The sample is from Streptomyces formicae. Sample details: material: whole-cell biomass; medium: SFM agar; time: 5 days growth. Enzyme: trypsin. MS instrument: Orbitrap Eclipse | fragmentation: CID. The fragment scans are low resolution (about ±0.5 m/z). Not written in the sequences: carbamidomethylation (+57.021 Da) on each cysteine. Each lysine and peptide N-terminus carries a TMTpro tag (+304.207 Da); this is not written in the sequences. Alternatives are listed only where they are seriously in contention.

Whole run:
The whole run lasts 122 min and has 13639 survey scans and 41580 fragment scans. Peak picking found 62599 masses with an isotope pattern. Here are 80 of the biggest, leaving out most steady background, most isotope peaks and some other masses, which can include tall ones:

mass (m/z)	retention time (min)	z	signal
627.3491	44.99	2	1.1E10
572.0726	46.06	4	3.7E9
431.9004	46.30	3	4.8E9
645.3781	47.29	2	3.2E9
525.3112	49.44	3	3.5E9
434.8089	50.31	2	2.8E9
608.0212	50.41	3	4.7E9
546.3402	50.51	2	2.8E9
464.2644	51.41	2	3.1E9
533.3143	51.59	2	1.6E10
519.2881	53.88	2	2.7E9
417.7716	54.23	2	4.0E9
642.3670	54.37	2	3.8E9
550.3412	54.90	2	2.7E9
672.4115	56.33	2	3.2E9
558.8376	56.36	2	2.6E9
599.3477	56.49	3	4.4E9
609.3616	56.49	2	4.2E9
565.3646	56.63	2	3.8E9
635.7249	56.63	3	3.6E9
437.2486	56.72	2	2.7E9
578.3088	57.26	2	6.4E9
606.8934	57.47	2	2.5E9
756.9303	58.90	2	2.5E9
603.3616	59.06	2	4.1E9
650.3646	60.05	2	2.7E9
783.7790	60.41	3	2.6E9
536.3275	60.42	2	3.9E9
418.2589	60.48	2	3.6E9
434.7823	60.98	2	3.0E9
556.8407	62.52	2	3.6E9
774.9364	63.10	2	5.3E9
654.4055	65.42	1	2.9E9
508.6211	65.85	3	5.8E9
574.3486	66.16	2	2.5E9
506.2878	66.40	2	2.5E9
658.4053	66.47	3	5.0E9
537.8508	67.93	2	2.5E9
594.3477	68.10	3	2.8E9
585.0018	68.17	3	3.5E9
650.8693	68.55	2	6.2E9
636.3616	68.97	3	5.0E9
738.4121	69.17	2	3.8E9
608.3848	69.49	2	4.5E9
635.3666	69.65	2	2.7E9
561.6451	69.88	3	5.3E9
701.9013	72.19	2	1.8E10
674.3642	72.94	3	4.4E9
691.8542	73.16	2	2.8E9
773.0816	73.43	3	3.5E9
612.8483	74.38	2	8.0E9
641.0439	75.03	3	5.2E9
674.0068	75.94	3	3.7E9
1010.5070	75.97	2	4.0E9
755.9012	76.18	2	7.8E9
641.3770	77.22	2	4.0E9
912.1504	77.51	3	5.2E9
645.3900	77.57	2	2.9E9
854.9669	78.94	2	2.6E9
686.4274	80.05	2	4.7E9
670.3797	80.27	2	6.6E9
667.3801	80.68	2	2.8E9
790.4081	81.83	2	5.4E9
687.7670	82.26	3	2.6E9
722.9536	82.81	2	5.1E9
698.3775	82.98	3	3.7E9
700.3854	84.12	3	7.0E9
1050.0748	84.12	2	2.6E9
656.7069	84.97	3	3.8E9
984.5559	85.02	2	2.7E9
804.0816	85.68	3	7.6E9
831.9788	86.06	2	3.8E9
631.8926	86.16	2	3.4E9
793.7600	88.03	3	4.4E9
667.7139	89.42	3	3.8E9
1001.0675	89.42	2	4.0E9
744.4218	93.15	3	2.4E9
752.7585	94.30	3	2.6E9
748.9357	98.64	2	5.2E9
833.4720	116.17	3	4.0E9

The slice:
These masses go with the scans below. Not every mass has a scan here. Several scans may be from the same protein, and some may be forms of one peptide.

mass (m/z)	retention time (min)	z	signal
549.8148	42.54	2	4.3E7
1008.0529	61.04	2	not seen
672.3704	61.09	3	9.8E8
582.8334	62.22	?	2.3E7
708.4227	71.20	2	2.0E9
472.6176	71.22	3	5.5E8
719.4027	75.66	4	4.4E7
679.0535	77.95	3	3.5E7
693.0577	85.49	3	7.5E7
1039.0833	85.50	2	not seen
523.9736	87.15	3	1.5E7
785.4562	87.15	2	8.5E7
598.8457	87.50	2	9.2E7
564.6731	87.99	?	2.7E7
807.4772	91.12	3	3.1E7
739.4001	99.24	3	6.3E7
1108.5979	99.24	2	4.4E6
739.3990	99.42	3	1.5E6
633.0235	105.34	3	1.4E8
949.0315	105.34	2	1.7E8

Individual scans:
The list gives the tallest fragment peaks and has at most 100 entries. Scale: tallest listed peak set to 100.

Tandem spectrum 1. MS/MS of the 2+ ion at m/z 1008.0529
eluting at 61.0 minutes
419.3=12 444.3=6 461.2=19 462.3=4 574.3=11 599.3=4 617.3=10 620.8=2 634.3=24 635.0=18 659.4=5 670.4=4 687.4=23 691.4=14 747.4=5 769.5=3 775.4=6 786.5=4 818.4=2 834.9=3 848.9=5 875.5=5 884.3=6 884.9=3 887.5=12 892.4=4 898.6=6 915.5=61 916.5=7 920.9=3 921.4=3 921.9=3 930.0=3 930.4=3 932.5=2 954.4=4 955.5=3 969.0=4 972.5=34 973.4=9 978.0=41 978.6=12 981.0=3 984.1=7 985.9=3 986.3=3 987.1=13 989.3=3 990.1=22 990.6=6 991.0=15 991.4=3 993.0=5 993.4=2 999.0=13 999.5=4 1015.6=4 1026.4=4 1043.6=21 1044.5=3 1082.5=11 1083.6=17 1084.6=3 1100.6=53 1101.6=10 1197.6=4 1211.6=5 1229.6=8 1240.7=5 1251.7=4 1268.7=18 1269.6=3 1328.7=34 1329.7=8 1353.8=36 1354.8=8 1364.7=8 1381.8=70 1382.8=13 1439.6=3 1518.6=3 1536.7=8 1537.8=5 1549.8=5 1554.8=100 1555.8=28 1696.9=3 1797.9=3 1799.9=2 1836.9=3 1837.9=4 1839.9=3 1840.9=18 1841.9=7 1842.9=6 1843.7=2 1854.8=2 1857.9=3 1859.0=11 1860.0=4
Ranked matches:
#1 RPEVEQPGAIPAFSGR [secure]
Fragment ions: y6 (634.3), y7 (747.4), y8 (818.4), y9 (875.5), y10 (972.5), y11 (1100.6), y12 (1229.6), y13 (1328.7), y15 (1554.8), b1 (461.2), b3 (687.4), b4 (786.5), b5 (915.5), b6 (1043.6), b8 (1197.6), b9 (1268.7), b9^2 (635.0), b10 (1381.8), b10^2 (691.4), b12 (1549.8), b13 (1696.9), b15 (1840.9), y6-17 (617.3), y10-18 (954.4), y11-18 (1082.5), y11-17 (1083.6), y12-18 (1211.6), y15-18 (1536.7), b3-17 (670.4), b4-17 (769.5), b5-17 (898.6), b6-17 (1026.4), b9-17 (1251.7), b10-17 (1364.7), a3 (659.4), a5 (887.5), a6 (1015.6), a9 (1240.7), a10 (1353.8), p-18^2 (999.0), b1 iso1 (462.3), b5 iso1 (916.5), y10 iso1 (973.4), b6 iso1 (1044.5), y11-17 iso1 (1084.6), y11 iso1 (1101.6), b9 iso1 (1269.6), y13 iso1 (1329.7), b10 iso1 (1382.8), y15 iso1 (1555.8), b15 iso1 (1841.9)

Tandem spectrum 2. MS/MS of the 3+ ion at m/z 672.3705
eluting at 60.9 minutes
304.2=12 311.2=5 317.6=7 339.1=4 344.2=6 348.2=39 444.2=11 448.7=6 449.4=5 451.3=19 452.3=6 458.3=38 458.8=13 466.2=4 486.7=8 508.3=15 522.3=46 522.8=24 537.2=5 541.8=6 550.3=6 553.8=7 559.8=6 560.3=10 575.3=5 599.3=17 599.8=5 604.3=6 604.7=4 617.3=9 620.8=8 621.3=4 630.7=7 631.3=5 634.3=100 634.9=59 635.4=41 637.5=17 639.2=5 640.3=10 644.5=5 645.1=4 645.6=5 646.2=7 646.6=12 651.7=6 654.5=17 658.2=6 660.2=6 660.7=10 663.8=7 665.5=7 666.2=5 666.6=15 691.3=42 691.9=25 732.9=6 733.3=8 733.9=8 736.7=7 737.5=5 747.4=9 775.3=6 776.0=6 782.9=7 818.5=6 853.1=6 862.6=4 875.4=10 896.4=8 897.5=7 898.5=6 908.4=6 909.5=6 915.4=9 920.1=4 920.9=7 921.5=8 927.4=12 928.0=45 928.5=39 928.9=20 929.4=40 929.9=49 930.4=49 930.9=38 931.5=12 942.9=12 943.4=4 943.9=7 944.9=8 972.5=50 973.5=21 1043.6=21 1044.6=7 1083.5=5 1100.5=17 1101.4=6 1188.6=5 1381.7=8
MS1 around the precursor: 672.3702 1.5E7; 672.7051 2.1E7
Same neutral mass as scan 1, at another charge and at about the same time. Recurring here: that scan's b10, b10^2, y6, y7, y8, y9, y10 and y11.
Ranked matches:
#1 RPEVEQPGAIPAFSGR [secure]
Fragment ions: y4 (466.2), y5 (537.2), y6 (634.3), y7 (747.4), y8 (818.5), y9 (875.4), y10 (972.5), y10^2 (486.7), y11 (1100.5), b5 (915.4), b5^2 (458.3), b6 (1043.6), b6^2 (522.3), b8^2 (599.3), b9^2 (634.9), b10 (1381.7), b10^2 (691.3), y6-17 (617.3), p-18^3 (666.6), y10 iso1 (973.5), b6 iso1 (1044.6), y11 iso1 (1101.4)

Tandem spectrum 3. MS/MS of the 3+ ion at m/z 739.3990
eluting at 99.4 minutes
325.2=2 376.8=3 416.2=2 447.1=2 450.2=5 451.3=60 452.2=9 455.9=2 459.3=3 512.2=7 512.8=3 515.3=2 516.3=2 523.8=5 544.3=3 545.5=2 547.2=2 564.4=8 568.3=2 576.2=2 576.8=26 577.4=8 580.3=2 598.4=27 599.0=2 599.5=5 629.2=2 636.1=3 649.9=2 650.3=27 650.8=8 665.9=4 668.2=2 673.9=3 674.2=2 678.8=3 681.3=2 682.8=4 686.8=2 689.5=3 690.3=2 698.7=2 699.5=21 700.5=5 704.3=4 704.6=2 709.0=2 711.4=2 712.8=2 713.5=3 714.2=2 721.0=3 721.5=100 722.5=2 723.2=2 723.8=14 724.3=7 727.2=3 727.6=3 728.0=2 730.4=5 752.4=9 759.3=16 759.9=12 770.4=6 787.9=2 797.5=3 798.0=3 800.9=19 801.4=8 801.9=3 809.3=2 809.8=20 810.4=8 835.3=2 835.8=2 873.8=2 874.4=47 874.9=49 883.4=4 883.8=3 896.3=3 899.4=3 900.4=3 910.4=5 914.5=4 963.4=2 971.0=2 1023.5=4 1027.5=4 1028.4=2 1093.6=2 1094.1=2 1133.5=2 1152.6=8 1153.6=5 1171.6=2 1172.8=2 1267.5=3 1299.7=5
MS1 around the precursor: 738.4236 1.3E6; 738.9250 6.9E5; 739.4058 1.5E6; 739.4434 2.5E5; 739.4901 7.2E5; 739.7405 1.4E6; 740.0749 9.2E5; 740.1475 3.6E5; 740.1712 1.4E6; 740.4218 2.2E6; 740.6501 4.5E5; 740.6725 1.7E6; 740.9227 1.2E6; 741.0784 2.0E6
Ranked matches:
#1 FTDNQIEFFATFK [secure]
Fragment ions: y1 (451.3), y2 (598.4), y3 (699.5), y4 (770.4), b5 (910.4), b6 (1023.5), b6^2 (512.2), b7 (1152.6), b7^2 (576.8), b8 (1299.7), b9^2 (723.8), b10^2 (759.3), b11^2 (809.8), y4-18 (752.4), b11-18^2 (800.9), b3-18 or b8^2 (650.3), y3 iso1 (700.5), b7 iso1 (1153.6)

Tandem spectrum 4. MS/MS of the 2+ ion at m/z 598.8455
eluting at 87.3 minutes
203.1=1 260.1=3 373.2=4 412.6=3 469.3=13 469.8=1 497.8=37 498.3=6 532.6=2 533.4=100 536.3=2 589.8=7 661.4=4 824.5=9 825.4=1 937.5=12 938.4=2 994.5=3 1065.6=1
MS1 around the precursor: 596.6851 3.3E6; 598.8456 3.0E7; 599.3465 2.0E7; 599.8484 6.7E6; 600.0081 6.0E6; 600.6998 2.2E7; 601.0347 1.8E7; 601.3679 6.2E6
Ranked matches:
#1 DLQYIGAL [secure]
Fragment ions: y2 (203.1), y3 (260.1), y4 (373.2), y5 (536.3), b2 (533.4), b3 (661.4), b4 (824.5), b5 (937.5), b6 (994.5), b7 (1065.6), p-18^2 (589.8), b4 iso1 (825.4), b5 iso1 (938.4)

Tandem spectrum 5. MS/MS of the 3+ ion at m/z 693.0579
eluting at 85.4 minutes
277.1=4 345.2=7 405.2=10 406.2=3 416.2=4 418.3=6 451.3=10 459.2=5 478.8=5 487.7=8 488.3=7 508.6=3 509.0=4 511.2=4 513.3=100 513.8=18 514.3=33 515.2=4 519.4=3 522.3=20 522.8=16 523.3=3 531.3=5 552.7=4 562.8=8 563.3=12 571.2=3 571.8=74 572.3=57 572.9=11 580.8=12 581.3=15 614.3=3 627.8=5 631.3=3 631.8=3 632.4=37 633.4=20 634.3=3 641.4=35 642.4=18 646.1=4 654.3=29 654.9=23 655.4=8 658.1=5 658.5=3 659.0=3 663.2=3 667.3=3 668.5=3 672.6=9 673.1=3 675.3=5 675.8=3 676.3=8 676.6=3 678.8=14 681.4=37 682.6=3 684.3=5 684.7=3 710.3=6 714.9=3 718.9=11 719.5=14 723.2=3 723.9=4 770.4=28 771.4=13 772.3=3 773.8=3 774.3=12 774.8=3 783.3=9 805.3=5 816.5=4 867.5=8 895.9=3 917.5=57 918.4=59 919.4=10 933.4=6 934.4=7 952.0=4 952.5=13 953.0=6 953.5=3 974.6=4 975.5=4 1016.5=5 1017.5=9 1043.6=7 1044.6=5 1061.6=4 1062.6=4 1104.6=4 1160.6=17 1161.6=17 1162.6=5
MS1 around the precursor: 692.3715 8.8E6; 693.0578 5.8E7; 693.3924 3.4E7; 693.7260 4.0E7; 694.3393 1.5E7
Ranked matches:
#1 ITLPSGTSVFEQPAGLR [secure]
Fragment ions: y3 (345.2), y4 (416.2), y5 (513.3), y6 (641.4), y7 (770.4), y8 (917.5), y8^2 (459.2), y9 (1016.5), y12^2 (631.3), b1 (418.3), b2 (519.4), b3 (632.4), b5 (816.5), b7 (974.6), b8 (1061.6), b8^2 (531.3), b9 (1160.6), b9^2 (581.3), b10^2 (654.3), b11^2 (718.9), b12^2 (783.3), b16^2 (952.5), b8-18 (1043.6), b8-18^2 (522.3), b9-18^2 (571.8), b3 iso1 (633.4), y6 iso1 (642.4), y7 iso1 (771.4), b8-18 iso1 (1044.6)

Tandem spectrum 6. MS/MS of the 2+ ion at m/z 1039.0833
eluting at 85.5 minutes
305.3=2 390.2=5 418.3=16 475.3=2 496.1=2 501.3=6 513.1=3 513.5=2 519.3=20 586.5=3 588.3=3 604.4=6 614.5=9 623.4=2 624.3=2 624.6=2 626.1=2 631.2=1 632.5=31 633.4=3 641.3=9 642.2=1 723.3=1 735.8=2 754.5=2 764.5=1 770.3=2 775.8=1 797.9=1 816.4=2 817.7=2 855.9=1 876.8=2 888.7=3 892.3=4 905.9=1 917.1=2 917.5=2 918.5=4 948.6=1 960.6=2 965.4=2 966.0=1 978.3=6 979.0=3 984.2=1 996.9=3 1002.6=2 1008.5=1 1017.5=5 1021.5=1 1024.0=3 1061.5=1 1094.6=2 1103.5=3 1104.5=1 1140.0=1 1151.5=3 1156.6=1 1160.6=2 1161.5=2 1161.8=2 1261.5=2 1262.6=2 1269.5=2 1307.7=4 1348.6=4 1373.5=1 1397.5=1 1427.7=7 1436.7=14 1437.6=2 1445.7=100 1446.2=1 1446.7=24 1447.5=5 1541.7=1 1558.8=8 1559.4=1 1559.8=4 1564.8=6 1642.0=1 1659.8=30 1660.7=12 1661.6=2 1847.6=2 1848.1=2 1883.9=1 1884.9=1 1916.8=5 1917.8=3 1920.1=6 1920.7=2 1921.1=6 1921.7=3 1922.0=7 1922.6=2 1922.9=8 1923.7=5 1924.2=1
The same neutral mass as scan 5, in a different charge state and at about the same time. Shared peaks include that scan's b2, b3, b5, b9, y5, y6, y7 and y8.
Ranked matches:
#1 ITLPSGTSVFEQPAGLR [secure]
Fragment ions: y5 (513.1), y6 (641.3), y7 (770.3), y8 (917.5), y10 (1103.5), y13 (1348.6), y14 (1445.7), y15 (1558.8), y16 (1659.8), b1 (418.3), b2 (519.3), b3 (632.5), b5 (816.4), b9 (1160.6), b10 (1307.7), b11 (1436.7), b12 (1564.8), y14-18 (1427.7), b2-18 (501.3), b3-18 (614.5), a1 (390.2), a3 (604.4), b3 iso1 (633.4), y6 iso1 (642.2), y10 iso1 (1104.5), b11 iso1 (1437.6), y16 iso1 (1660.7)

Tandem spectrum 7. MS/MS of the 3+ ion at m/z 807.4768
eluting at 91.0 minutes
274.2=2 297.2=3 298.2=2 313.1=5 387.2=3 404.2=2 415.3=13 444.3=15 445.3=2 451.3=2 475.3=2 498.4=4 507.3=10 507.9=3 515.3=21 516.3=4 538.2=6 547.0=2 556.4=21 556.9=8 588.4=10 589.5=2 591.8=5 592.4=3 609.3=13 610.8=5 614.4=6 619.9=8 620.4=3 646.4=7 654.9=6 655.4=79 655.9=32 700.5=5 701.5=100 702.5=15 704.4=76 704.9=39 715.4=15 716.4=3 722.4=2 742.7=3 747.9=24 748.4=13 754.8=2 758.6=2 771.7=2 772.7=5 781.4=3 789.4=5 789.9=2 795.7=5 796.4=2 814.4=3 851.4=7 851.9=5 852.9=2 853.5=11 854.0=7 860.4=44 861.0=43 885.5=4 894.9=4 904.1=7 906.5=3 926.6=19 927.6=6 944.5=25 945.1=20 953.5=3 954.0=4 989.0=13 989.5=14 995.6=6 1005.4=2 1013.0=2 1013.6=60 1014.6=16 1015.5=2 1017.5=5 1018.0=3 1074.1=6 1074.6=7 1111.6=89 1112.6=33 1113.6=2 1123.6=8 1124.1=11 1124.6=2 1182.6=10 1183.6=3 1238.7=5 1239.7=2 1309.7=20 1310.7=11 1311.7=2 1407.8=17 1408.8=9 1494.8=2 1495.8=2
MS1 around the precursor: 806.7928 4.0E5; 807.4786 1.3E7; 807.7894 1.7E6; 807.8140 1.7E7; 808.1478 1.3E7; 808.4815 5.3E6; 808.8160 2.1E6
Ranked matches:
#1 VALLPQSPQAPEAVTVAGLVR [secure]
Fragment ions: y2 (274.2), y3 (387.2), y4 (444.3), y5 (515.3), y6 (614.4), y7 (715.4), y8 (814.4), y9 (885.5), y10^2 (507.9), y11 (1111.6), y11^2 (556.4), y12 (1182.6), y12^2 (591.8), y14 (1407.8), y15 (1494.8), y15^2 (747.9), y17^2 (860.4), b1 (404.2), b2 (475.3), b3 (588.4), b4 (701.5), b6 (926.6), b7 (1013.6), b9 (1238.7), b10 (1309.7), b10^2 (655.4), b14^2 (853.5), b15^2 (904.1), b17^2 (989.5), b18^2 (1017.5), b20^2 (1124.1), b7-18 (995.6), b10-18^2 (646.4), b16-18^2 (944.5), y14^2 or b11^2 (704.4), y4 iso1 (445.3), y5 iso1 (516.3), b3 iso1 (589.5), b4 iso1 (702.5), y7 iso1 (716.4), b6 iso1 (927.6), y11 iso1 (1112.6), y12 iso1 (1183.6), b9 iso1 (1239.7), y14 iso1 (1408.8), y15 iso1 (1495.8)

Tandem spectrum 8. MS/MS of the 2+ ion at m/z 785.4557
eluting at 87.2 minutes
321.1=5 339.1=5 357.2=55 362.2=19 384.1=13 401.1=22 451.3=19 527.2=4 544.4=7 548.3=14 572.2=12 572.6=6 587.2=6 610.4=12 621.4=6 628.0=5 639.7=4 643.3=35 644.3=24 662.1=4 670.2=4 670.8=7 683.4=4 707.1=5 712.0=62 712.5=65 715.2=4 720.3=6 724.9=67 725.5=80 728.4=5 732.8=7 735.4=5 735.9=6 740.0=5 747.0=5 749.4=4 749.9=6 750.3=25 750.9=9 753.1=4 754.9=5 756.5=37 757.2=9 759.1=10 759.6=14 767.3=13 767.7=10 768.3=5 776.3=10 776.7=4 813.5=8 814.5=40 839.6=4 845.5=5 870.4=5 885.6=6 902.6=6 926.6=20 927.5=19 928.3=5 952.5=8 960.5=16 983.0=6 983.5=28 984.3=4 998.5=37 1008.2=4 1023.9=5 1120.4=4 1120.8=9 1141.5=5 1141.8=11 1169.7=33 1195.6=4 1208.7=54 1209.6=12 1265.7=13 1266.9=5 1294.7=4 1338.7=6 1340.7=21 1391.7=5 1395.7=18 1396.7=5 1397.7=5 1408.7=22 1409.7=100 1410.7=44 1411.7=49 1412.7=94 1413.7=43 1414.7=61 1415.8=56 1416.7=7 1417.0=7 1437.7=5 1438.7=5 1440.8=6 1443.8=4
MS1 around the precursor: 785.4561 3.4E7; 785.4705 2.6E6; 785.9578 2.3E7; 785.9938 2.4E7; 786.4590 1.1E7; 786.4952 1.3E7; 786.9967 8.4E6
Ranked matches:
#1 GPIAIGIGWPER [secure]
Fragment ions: y3 (401.1), y4 (587.2), y5 (644.3), y7 (814.5), y8 (927.5), y9 (998.5), y11 (1208.7), b1 (362.2), b3 (572.2), b4 (643.3), b5 (756.5), b6 (813.5), b7 (926.6), b8 (983.5), b9 (1169.7), b11 (1395.7), y3-17 (384.1), a3 (544.4), a5 (728.4), p-18^2 (776.3), y11 iso1 (1209.6), b11 iso1 (1396.7)

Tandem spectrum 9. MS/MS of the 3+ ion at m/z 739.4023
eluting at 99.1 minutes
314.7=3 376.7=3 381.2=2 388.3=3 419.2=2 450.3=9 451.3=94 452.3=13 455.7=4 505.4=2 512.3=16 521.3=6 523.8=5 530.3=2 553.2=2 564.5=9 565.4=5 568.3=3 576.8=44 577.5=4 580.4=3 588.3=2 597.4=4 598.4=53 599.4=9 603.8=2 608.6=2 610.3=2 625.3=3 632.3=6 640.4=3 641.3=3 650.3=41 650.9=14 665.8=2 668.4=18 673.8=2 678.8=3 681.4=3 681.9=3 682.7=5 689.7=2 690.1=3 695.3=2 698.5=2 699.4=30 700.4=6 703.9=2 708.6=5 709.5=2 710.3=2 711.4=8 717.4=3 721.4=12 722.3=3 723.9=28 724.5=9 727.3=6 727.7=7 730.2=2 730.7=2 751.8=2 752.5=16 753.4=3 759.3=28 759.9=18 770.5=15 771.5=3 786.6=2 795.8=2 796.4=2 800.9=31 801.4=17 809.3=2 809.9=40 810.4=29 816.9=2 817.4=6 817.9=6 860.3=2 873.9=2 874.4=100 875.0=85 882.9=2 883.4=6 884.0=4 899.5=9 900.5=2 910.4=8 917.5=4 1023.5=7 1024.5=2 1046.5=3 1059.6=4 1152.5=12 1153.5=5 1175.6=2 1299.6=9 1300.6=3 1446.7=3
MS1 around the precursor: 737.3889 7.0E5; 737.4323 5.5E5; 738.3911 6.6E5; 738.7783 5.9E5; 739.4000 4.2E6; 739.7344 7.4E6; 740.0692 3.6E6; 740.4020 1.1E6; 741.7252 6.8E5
Same precursor as scan 3 and at about the same time. Recurring here: that scan's b8, b9^2, b10^2, b11^2, y1, y2, y3 and y4.
Ranked matches:
#1 FTDNQIEFFATFK [secure]
Fragment ions: y1 (451.3), y2 (598.4), y3 (699.4), y4 (770.5), y5 (917.5), y7^2 (597.4), b2 (553.2), b3 (668.4), b5 (910.4), b6 (1023.5), b6^2 (512.3), b7 (1152.5), b7^2 (576.8), b8 (1299.6), b9 (1446.7), b9^2 (723.9), b10^2 (759.3), b11^2 (809.9), y2-18 (580.4), y3-18 (681.4), y4-18 (752.5), y5-18 (899.5), b11-18^2 (800.9), a3 (640.4), b8^2 or b3-18 (650.3), y2 iso1 (599.4), y3 iso1 (700.4), y4 iso1 (771.5), b6 iso1 (1024.5), b7 iso1 (1153.5), b8 iso1 (1300.6)

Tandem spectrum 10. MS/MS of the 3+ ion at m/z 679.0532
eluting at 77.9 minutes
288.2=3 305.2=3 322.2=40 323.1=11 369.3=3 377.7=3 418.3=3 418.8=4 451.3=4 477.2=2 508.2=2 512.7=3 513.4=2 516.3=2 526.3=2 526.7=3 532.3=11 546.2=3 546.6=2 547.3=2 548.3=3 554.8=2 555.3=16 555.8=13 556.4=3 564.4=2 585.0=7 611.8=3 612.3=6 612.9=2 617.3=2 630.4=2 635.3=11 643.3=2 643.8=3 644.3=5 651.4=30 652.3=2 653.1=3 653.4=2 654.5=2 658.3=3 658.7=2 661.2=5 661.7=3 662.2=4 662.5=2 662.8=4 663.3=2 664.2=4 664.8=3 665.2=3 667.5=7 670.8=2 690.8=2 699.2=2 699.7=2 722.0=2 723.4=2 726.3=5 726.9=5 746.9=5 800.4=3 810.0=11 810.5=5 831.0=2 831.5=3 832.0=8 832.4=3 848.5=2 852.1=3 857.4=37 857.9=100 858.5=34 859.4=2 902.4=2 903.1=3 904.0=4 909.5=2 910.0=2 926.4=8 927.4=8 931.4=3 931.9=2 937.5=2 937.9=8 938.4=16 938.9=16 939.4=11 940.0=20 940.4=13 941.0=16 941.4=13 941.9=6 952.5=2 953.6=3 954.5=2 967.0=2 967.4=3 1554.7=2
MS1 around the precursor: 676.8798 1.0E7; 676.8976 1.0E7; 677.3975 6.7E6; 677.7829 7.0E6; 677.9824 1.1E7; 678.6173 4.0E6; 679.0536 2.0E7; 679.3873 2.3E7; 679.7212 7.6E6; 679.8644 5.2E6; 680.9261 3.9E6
Ranked matches:
#1 KVTGDLTGAFDFR [secure]
Fragment ions: y2 (322.2), y8 (926.4), b3 (937.5), b5^2 (555.3), b6^2 (611.8), b11^2 (857.9)

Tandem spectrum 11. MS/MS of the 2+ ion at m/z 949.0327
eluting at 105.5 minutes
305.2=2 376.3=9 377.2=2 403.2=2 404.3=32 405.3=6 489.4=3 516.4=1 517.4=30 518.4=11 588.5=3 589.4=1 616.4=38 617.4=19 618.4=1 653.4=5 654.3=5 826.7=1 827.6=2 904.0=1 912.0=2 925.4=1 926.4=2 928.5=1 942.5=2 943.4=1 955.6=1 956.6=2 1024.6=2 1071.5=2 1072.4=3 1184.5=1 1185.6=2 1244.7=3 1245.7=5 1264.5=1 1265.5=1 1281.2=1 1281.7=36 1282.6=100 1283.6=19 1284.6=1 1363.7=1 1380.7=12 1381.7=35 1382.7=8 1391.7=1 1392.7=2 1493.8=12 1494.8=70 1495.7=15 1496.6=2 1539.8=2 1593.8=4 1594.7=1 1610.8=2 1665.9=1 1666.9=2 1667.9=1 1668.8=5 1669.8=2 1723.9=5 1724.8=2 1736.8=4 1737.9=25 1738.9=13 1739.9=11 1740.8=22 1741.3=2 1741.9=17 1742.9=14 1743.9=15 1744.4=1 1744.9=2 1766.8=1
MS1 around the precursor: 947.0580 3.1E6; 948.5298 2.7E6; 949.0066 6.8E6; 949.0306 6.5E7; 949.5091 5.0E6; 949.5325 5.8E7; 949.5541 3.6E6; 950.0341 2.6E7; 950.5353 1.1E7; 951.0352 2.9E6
Ranked matches:
#1 VIVPLECEFFALR [secure]
Fragment ions: y5 (653.4), y7 (942.5), y10 (1281.7), y11 (1380.7), y12 (1493.8), b1 (404.3), b2 (517.4), b3 (616.4), b6 (955.6), b8 (1244.7), b9 (1391.7), a1 (376.3), a3 (588.5), b1 iso1 (405.3), b2 iso1 (518.4), b3 iso1 (617.4), y7 iso1 (943.4)

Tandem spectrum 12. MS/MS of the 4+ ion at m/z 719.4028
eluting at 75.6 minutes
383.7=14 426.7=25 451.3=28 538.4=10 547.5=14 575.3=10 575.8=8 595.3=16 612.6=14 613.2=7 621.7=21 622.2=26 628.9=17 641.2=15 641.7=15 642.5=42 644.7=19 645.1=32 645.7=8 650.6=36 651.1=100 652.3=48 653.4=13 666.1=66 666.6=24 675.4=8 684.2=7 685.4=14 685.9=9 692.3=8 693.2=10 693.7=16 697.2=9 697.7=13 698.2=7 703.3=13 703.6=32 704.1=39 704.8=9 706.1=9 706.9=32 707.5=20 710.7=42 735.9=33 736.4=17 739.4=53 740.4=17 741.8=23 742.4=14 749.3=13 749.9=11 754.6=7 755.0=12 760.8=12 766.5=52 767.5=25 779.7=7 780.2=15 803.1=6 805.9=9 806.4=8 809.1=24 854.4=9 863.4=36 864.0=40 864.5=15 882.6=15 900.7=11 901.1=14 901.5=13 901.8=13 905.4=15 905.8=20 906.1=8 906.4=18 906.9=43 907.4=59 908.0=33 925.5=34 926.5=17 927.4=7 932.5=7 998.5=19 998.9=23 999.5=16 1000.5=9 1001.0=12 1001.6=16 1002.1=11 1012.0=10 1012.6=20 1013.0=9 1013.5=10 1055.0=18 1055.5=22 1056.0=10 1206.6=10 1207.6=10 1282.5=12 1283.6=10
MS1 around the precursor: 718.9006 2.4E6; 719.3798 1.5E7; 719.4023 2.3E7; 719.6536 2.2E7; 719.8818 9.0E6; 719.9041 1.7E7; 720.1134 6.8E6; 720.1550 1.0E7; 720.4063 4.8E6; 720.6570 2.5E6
Ranked matches:
#1 KDLQYIGALDHSWSGGSK [secure]
Fragment ions: y1 (451.3), y2 (538.4), y3 (595.3), y4 (652.3), y5 (739.4), y6 (925.5), y7 (1012.6), y16^2 (1012.0), y16^3 (675.4), b2^2 (426.7), b4^2 (547.5), b5^2 (628.9), b6^2 (685.4), b9^2 (805.9), b10^2 (864.0), b11^2 (932.5), b12^3 (651.1), y4 iso1 (653.4), y5 iso1 (740.4), y6 iso1 (926.5)

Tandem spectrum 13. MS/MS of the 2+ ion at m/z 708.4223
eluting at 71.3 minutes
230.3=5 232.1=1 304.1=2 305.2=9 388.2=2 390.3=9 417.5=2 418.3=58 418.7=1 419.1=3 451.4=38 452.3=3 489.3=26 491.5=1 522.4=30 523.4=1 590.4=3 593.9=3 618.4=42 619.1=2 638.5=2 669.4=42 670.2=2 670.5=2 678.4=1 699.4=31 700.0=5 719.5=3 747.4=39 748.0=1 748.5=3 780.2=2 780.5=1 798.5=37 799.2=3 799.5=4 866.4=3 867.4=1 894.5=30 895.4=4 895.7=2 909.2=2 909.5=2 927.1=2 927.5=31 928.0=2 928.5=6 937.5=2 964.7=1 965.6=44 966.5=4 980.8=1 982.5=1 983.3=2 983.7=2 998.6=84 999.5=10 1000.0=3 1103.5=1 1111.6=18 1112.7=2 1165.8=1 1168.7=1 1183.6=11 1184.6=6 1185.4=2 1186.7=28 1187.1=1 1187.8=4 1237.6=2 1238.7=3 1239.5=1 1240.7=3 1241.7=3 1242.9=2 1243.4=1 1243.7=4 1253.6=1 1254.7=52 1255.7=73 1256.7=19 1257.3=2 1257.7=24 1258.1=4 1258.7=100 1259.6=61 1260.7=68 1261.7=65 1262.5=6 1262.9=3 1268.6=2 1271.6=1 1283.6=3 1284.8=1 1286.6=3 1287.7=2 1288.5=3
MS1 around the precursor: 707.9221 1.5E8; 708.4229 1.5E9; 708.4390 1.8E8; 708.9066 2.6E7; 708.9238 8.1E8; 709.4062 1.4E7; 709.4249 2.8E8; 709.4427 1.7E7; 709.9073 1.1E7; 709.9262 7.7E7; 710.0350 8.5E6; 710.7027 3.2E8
Ranked matches:
#1 LAEEFAK [secure]
Fragment ions: y1 (451.4), y2 (522.4), y3 (669.4), y4 (798.5), y5 (927.5), y6 (998.6), b1 (418.3), b2 (489.3), b3 (618.4), b4 (747.4), b5 (894.5), b6 (965.6), y5-18 (909.5), a1 (390.3), a3 (590.4), a4 (719.5), p-18^2 (699.4), y1 iso1 (452.3), y2 iso1 (523.4), b5 iso1 (895.4), b6 iso1 (966.5), y6 iso1 (999.5)

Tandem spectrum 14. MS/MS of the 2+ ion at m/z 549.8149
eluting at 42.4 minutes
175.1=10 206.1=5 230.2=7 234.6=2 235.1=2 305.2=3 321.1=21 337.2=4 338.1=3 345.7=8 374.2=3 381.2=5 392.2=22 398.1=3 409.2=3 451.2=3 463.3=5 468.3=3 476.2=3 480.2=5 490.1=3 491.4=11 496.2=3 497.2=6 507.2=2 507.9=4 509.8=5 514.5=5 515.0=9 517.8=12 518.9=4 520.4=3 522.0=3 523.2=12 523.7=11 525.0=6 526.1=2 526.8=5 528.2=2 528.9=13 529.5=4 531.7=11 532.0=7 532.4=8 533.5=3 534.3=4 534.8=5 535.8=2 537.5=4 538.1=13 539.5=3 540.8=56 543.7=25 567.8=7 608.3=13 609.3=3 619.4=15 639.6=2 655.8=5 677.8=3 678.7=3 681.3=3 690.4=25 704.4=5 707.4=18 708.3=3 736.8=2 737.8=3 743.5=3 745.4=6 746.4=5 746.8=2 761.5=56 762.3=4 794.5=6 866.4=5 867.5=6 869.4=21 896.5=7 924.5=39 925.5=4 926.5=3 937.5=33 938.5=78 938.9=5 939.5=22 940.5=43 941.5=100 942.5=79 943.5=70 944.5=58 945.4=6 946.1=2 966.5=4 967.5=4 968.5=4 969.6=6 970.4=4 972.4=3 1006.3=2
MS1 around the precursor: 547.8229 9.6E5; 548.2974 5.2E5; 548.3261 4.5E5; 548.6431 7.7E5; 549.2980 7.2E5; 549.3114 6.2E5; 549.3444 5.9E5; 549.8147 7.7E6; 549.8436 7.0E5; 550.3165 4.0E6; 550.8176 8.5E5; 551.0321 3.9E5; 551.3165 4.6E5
Ranked matches:
#1 SVGAAAYR [secure]
Fragment ions: y1 (175.1), y2 (338.1), y3 (409.2), y4 (480.2), y6 (608.3), y7 (707.4), b1 (392.2), b2 (491.4), b4 (619.4), b5 (690.4), b6 (761.5), b7 (924.5), y2-17 (321.1), b6-18 (743.5), a3 (520.4), p-18^2 (540.8), y6 iso1 (609.3), y7 iso1 (708.3), b6 iso1 (762.3), b7 iso1 (925.5)

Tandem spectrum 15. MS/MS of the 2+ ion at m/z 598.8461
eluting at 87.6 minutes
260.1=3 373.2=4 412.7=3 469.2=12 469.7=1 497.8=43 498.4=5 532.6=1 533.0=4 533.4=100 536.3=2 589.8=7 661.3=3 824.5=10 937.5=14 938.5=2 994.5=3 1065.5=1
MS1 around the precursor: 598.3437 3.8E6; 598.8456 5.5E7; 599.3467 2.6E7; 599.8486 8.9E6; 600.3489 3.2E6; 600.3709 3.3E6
The same precursor as scan 4 and at about the same time. Shared peaks include that scan's b3, b4, b5, b6, b7, y3, y4 and y5.
Ranked matches:
#1 DLQYIGAL [secure]
Fragment ions: y3 (260.1), y4 (373.2), y5 (536.3), b2 (533.4), b3 (661.3), b4 (824.5), b5 (937.5), b6 (994.5), b7 (1065.5), p-18^2 (589.8), b5 iso1 (938.5)

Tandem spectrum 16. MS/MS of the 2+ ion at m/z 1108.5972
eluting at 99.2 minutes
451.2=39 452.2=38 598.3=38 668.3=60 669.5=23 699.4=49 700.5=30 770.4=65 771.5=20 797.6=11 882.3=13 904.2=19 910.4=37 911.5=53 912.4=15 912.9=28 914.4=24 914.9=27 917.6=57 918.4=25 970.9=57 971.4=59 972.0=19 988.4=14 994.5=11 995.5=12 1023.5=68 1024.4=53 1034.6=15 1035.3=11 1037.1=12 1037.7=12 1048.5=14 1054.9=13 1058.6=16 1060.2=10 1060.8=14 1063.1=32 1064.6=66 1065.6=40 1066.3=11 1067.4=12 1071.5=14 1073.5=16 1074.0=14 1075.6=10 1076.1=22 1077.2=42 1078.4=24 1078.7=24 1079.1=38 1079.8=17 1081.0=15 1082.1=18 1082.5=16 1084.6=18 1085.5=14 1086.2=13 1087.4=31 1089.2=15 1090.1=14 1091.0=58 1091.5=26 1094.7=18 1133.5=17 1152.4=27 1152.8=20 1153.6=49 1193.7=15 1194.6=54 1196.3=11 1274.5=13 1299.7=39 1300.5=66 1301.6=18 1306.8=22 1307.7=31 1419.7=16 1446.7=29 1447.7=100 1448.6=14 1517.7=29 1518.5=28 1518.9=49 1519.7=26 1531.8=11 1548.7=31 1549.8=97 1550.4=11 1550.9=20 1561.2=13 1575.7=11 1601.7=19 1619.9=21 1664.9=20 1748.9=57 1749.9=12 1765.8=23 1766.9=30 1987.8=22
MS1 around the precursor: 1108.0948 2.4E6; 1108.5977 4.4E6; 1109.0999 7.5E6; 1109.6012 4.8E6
Same neutral mass as scan 3, in a different charge state and at about the same time. Recurring here: scan 3's b5, b6, b7, b8, y1, y2, y3 and y4.
Ranked matches:
#1 FTDNQIEFFATFK [secure]
Fragment ions: y1 (451.2), y2 (598.3), y3 (699.4), y4 (770.4), y5 (917.6), y6 (1064.6), y7 (1193.7), y8 (1306.8), y10 (1548.7), b3 (668.3), b5 (910.4), b6 (1023.5), b7 (1152.4), b8 (1299.7), b9 (1446.7), b10 (1517.7), b12 (1765.8), y10-17 (1531.8), b11-17 (1601.7), a5 (882.3), a6 (995.5), b3 iso1 (669.5), y4 iso1 (771.5), y5 iso1 (918.4), b6 iso1 (1024.4), y6 iso1 (1065.6), b10 iso1 (1518.5), b12 iso1 (1766.9)

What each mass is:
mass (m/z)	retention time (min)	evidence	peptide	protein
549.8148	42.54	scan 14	SVGAAAYR	ParA family protein (A0ABY3WNR8)
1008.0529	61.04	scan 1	RPEVEQPGAIPAFSGR	phospholipase C (A0A291QGJ5)
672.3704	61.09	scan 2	RPEVEQPGAIPAFSGR	phospholipase C (A0A291QGJ5)
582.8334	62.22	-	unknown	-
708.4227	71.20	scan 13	LAEEFAK	phospholipase C (A0A291QGJ5)
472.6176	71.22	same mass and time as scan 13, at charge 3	LAEEFAK	phospholipase C (A0A291QGJ5)
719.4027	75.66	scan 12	KDLQYIGALDHSWSGGSK	phospholipase C (A0A291QGJ5)
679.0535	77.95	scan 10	KVTGDLTGAFDFR	phospholipase C (A0A291QGJ5)
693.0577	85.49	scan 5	ITLPSGTSVFEQPAGLR	phospholipase C (A0A291QGJ5)
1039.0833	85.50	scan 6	ITLPSGTSVFEQPAGLR	phospholipase C (A0A291QGJ5)
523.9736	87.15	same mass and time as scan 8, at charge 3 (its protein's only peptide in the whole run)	GPIAIGIGWPER	dxr (rests on one peptide)
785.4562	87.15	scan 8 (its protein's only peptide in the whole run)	GPIAIGIGWPER	dxr (rests on one peptide)
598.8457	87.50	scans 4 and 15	DLQYIGAL	phospholipase C (A0A291QGJ5)
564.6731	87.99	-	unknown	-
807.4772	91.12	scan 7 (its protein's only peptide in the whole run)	VALLPQSPQAPEAVTVAGLVR	ABC-type cobalamin/Fe3+-siderophores transport system, ATPase component (A0A291QA50) (rests on one peptide)
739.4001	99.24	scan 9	FTDNQIEFFATFK	phospholipase C (A0A291QGJ5)
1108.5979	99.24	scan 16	FTDNQIEFFATFK	phospholipase C (A0A291QGJ5)
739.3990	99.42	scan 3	FTDNQIEFFATFK	phospholipase C (A0A291QGJ5)
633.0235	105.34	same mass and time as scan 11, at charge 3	VIVPLECEFFALR	ParA family protein (A0ABY3WNR8)
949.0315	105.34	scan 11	VIVPLECEFFALR	ParA family protein (A0ABY3WNR8)

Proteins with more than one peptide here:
- Scans 1, 2, 3, 4, 5, 6, 9, 10, 12, 13, 15 and 16: 7 peptides of phospholipase C (KY5_5660, A0A291QGJ5). These scans cover residues 84-100, 116-133, 244-256, 321-327, 468-480 and 485-500 of its 712 residues.
- Scans 11 and 14: 2 peptides of ParA family protein (J4032_24880, A0ABY3WNR8). These scans cover residues 265-277 and 357-364 of its 377 residues.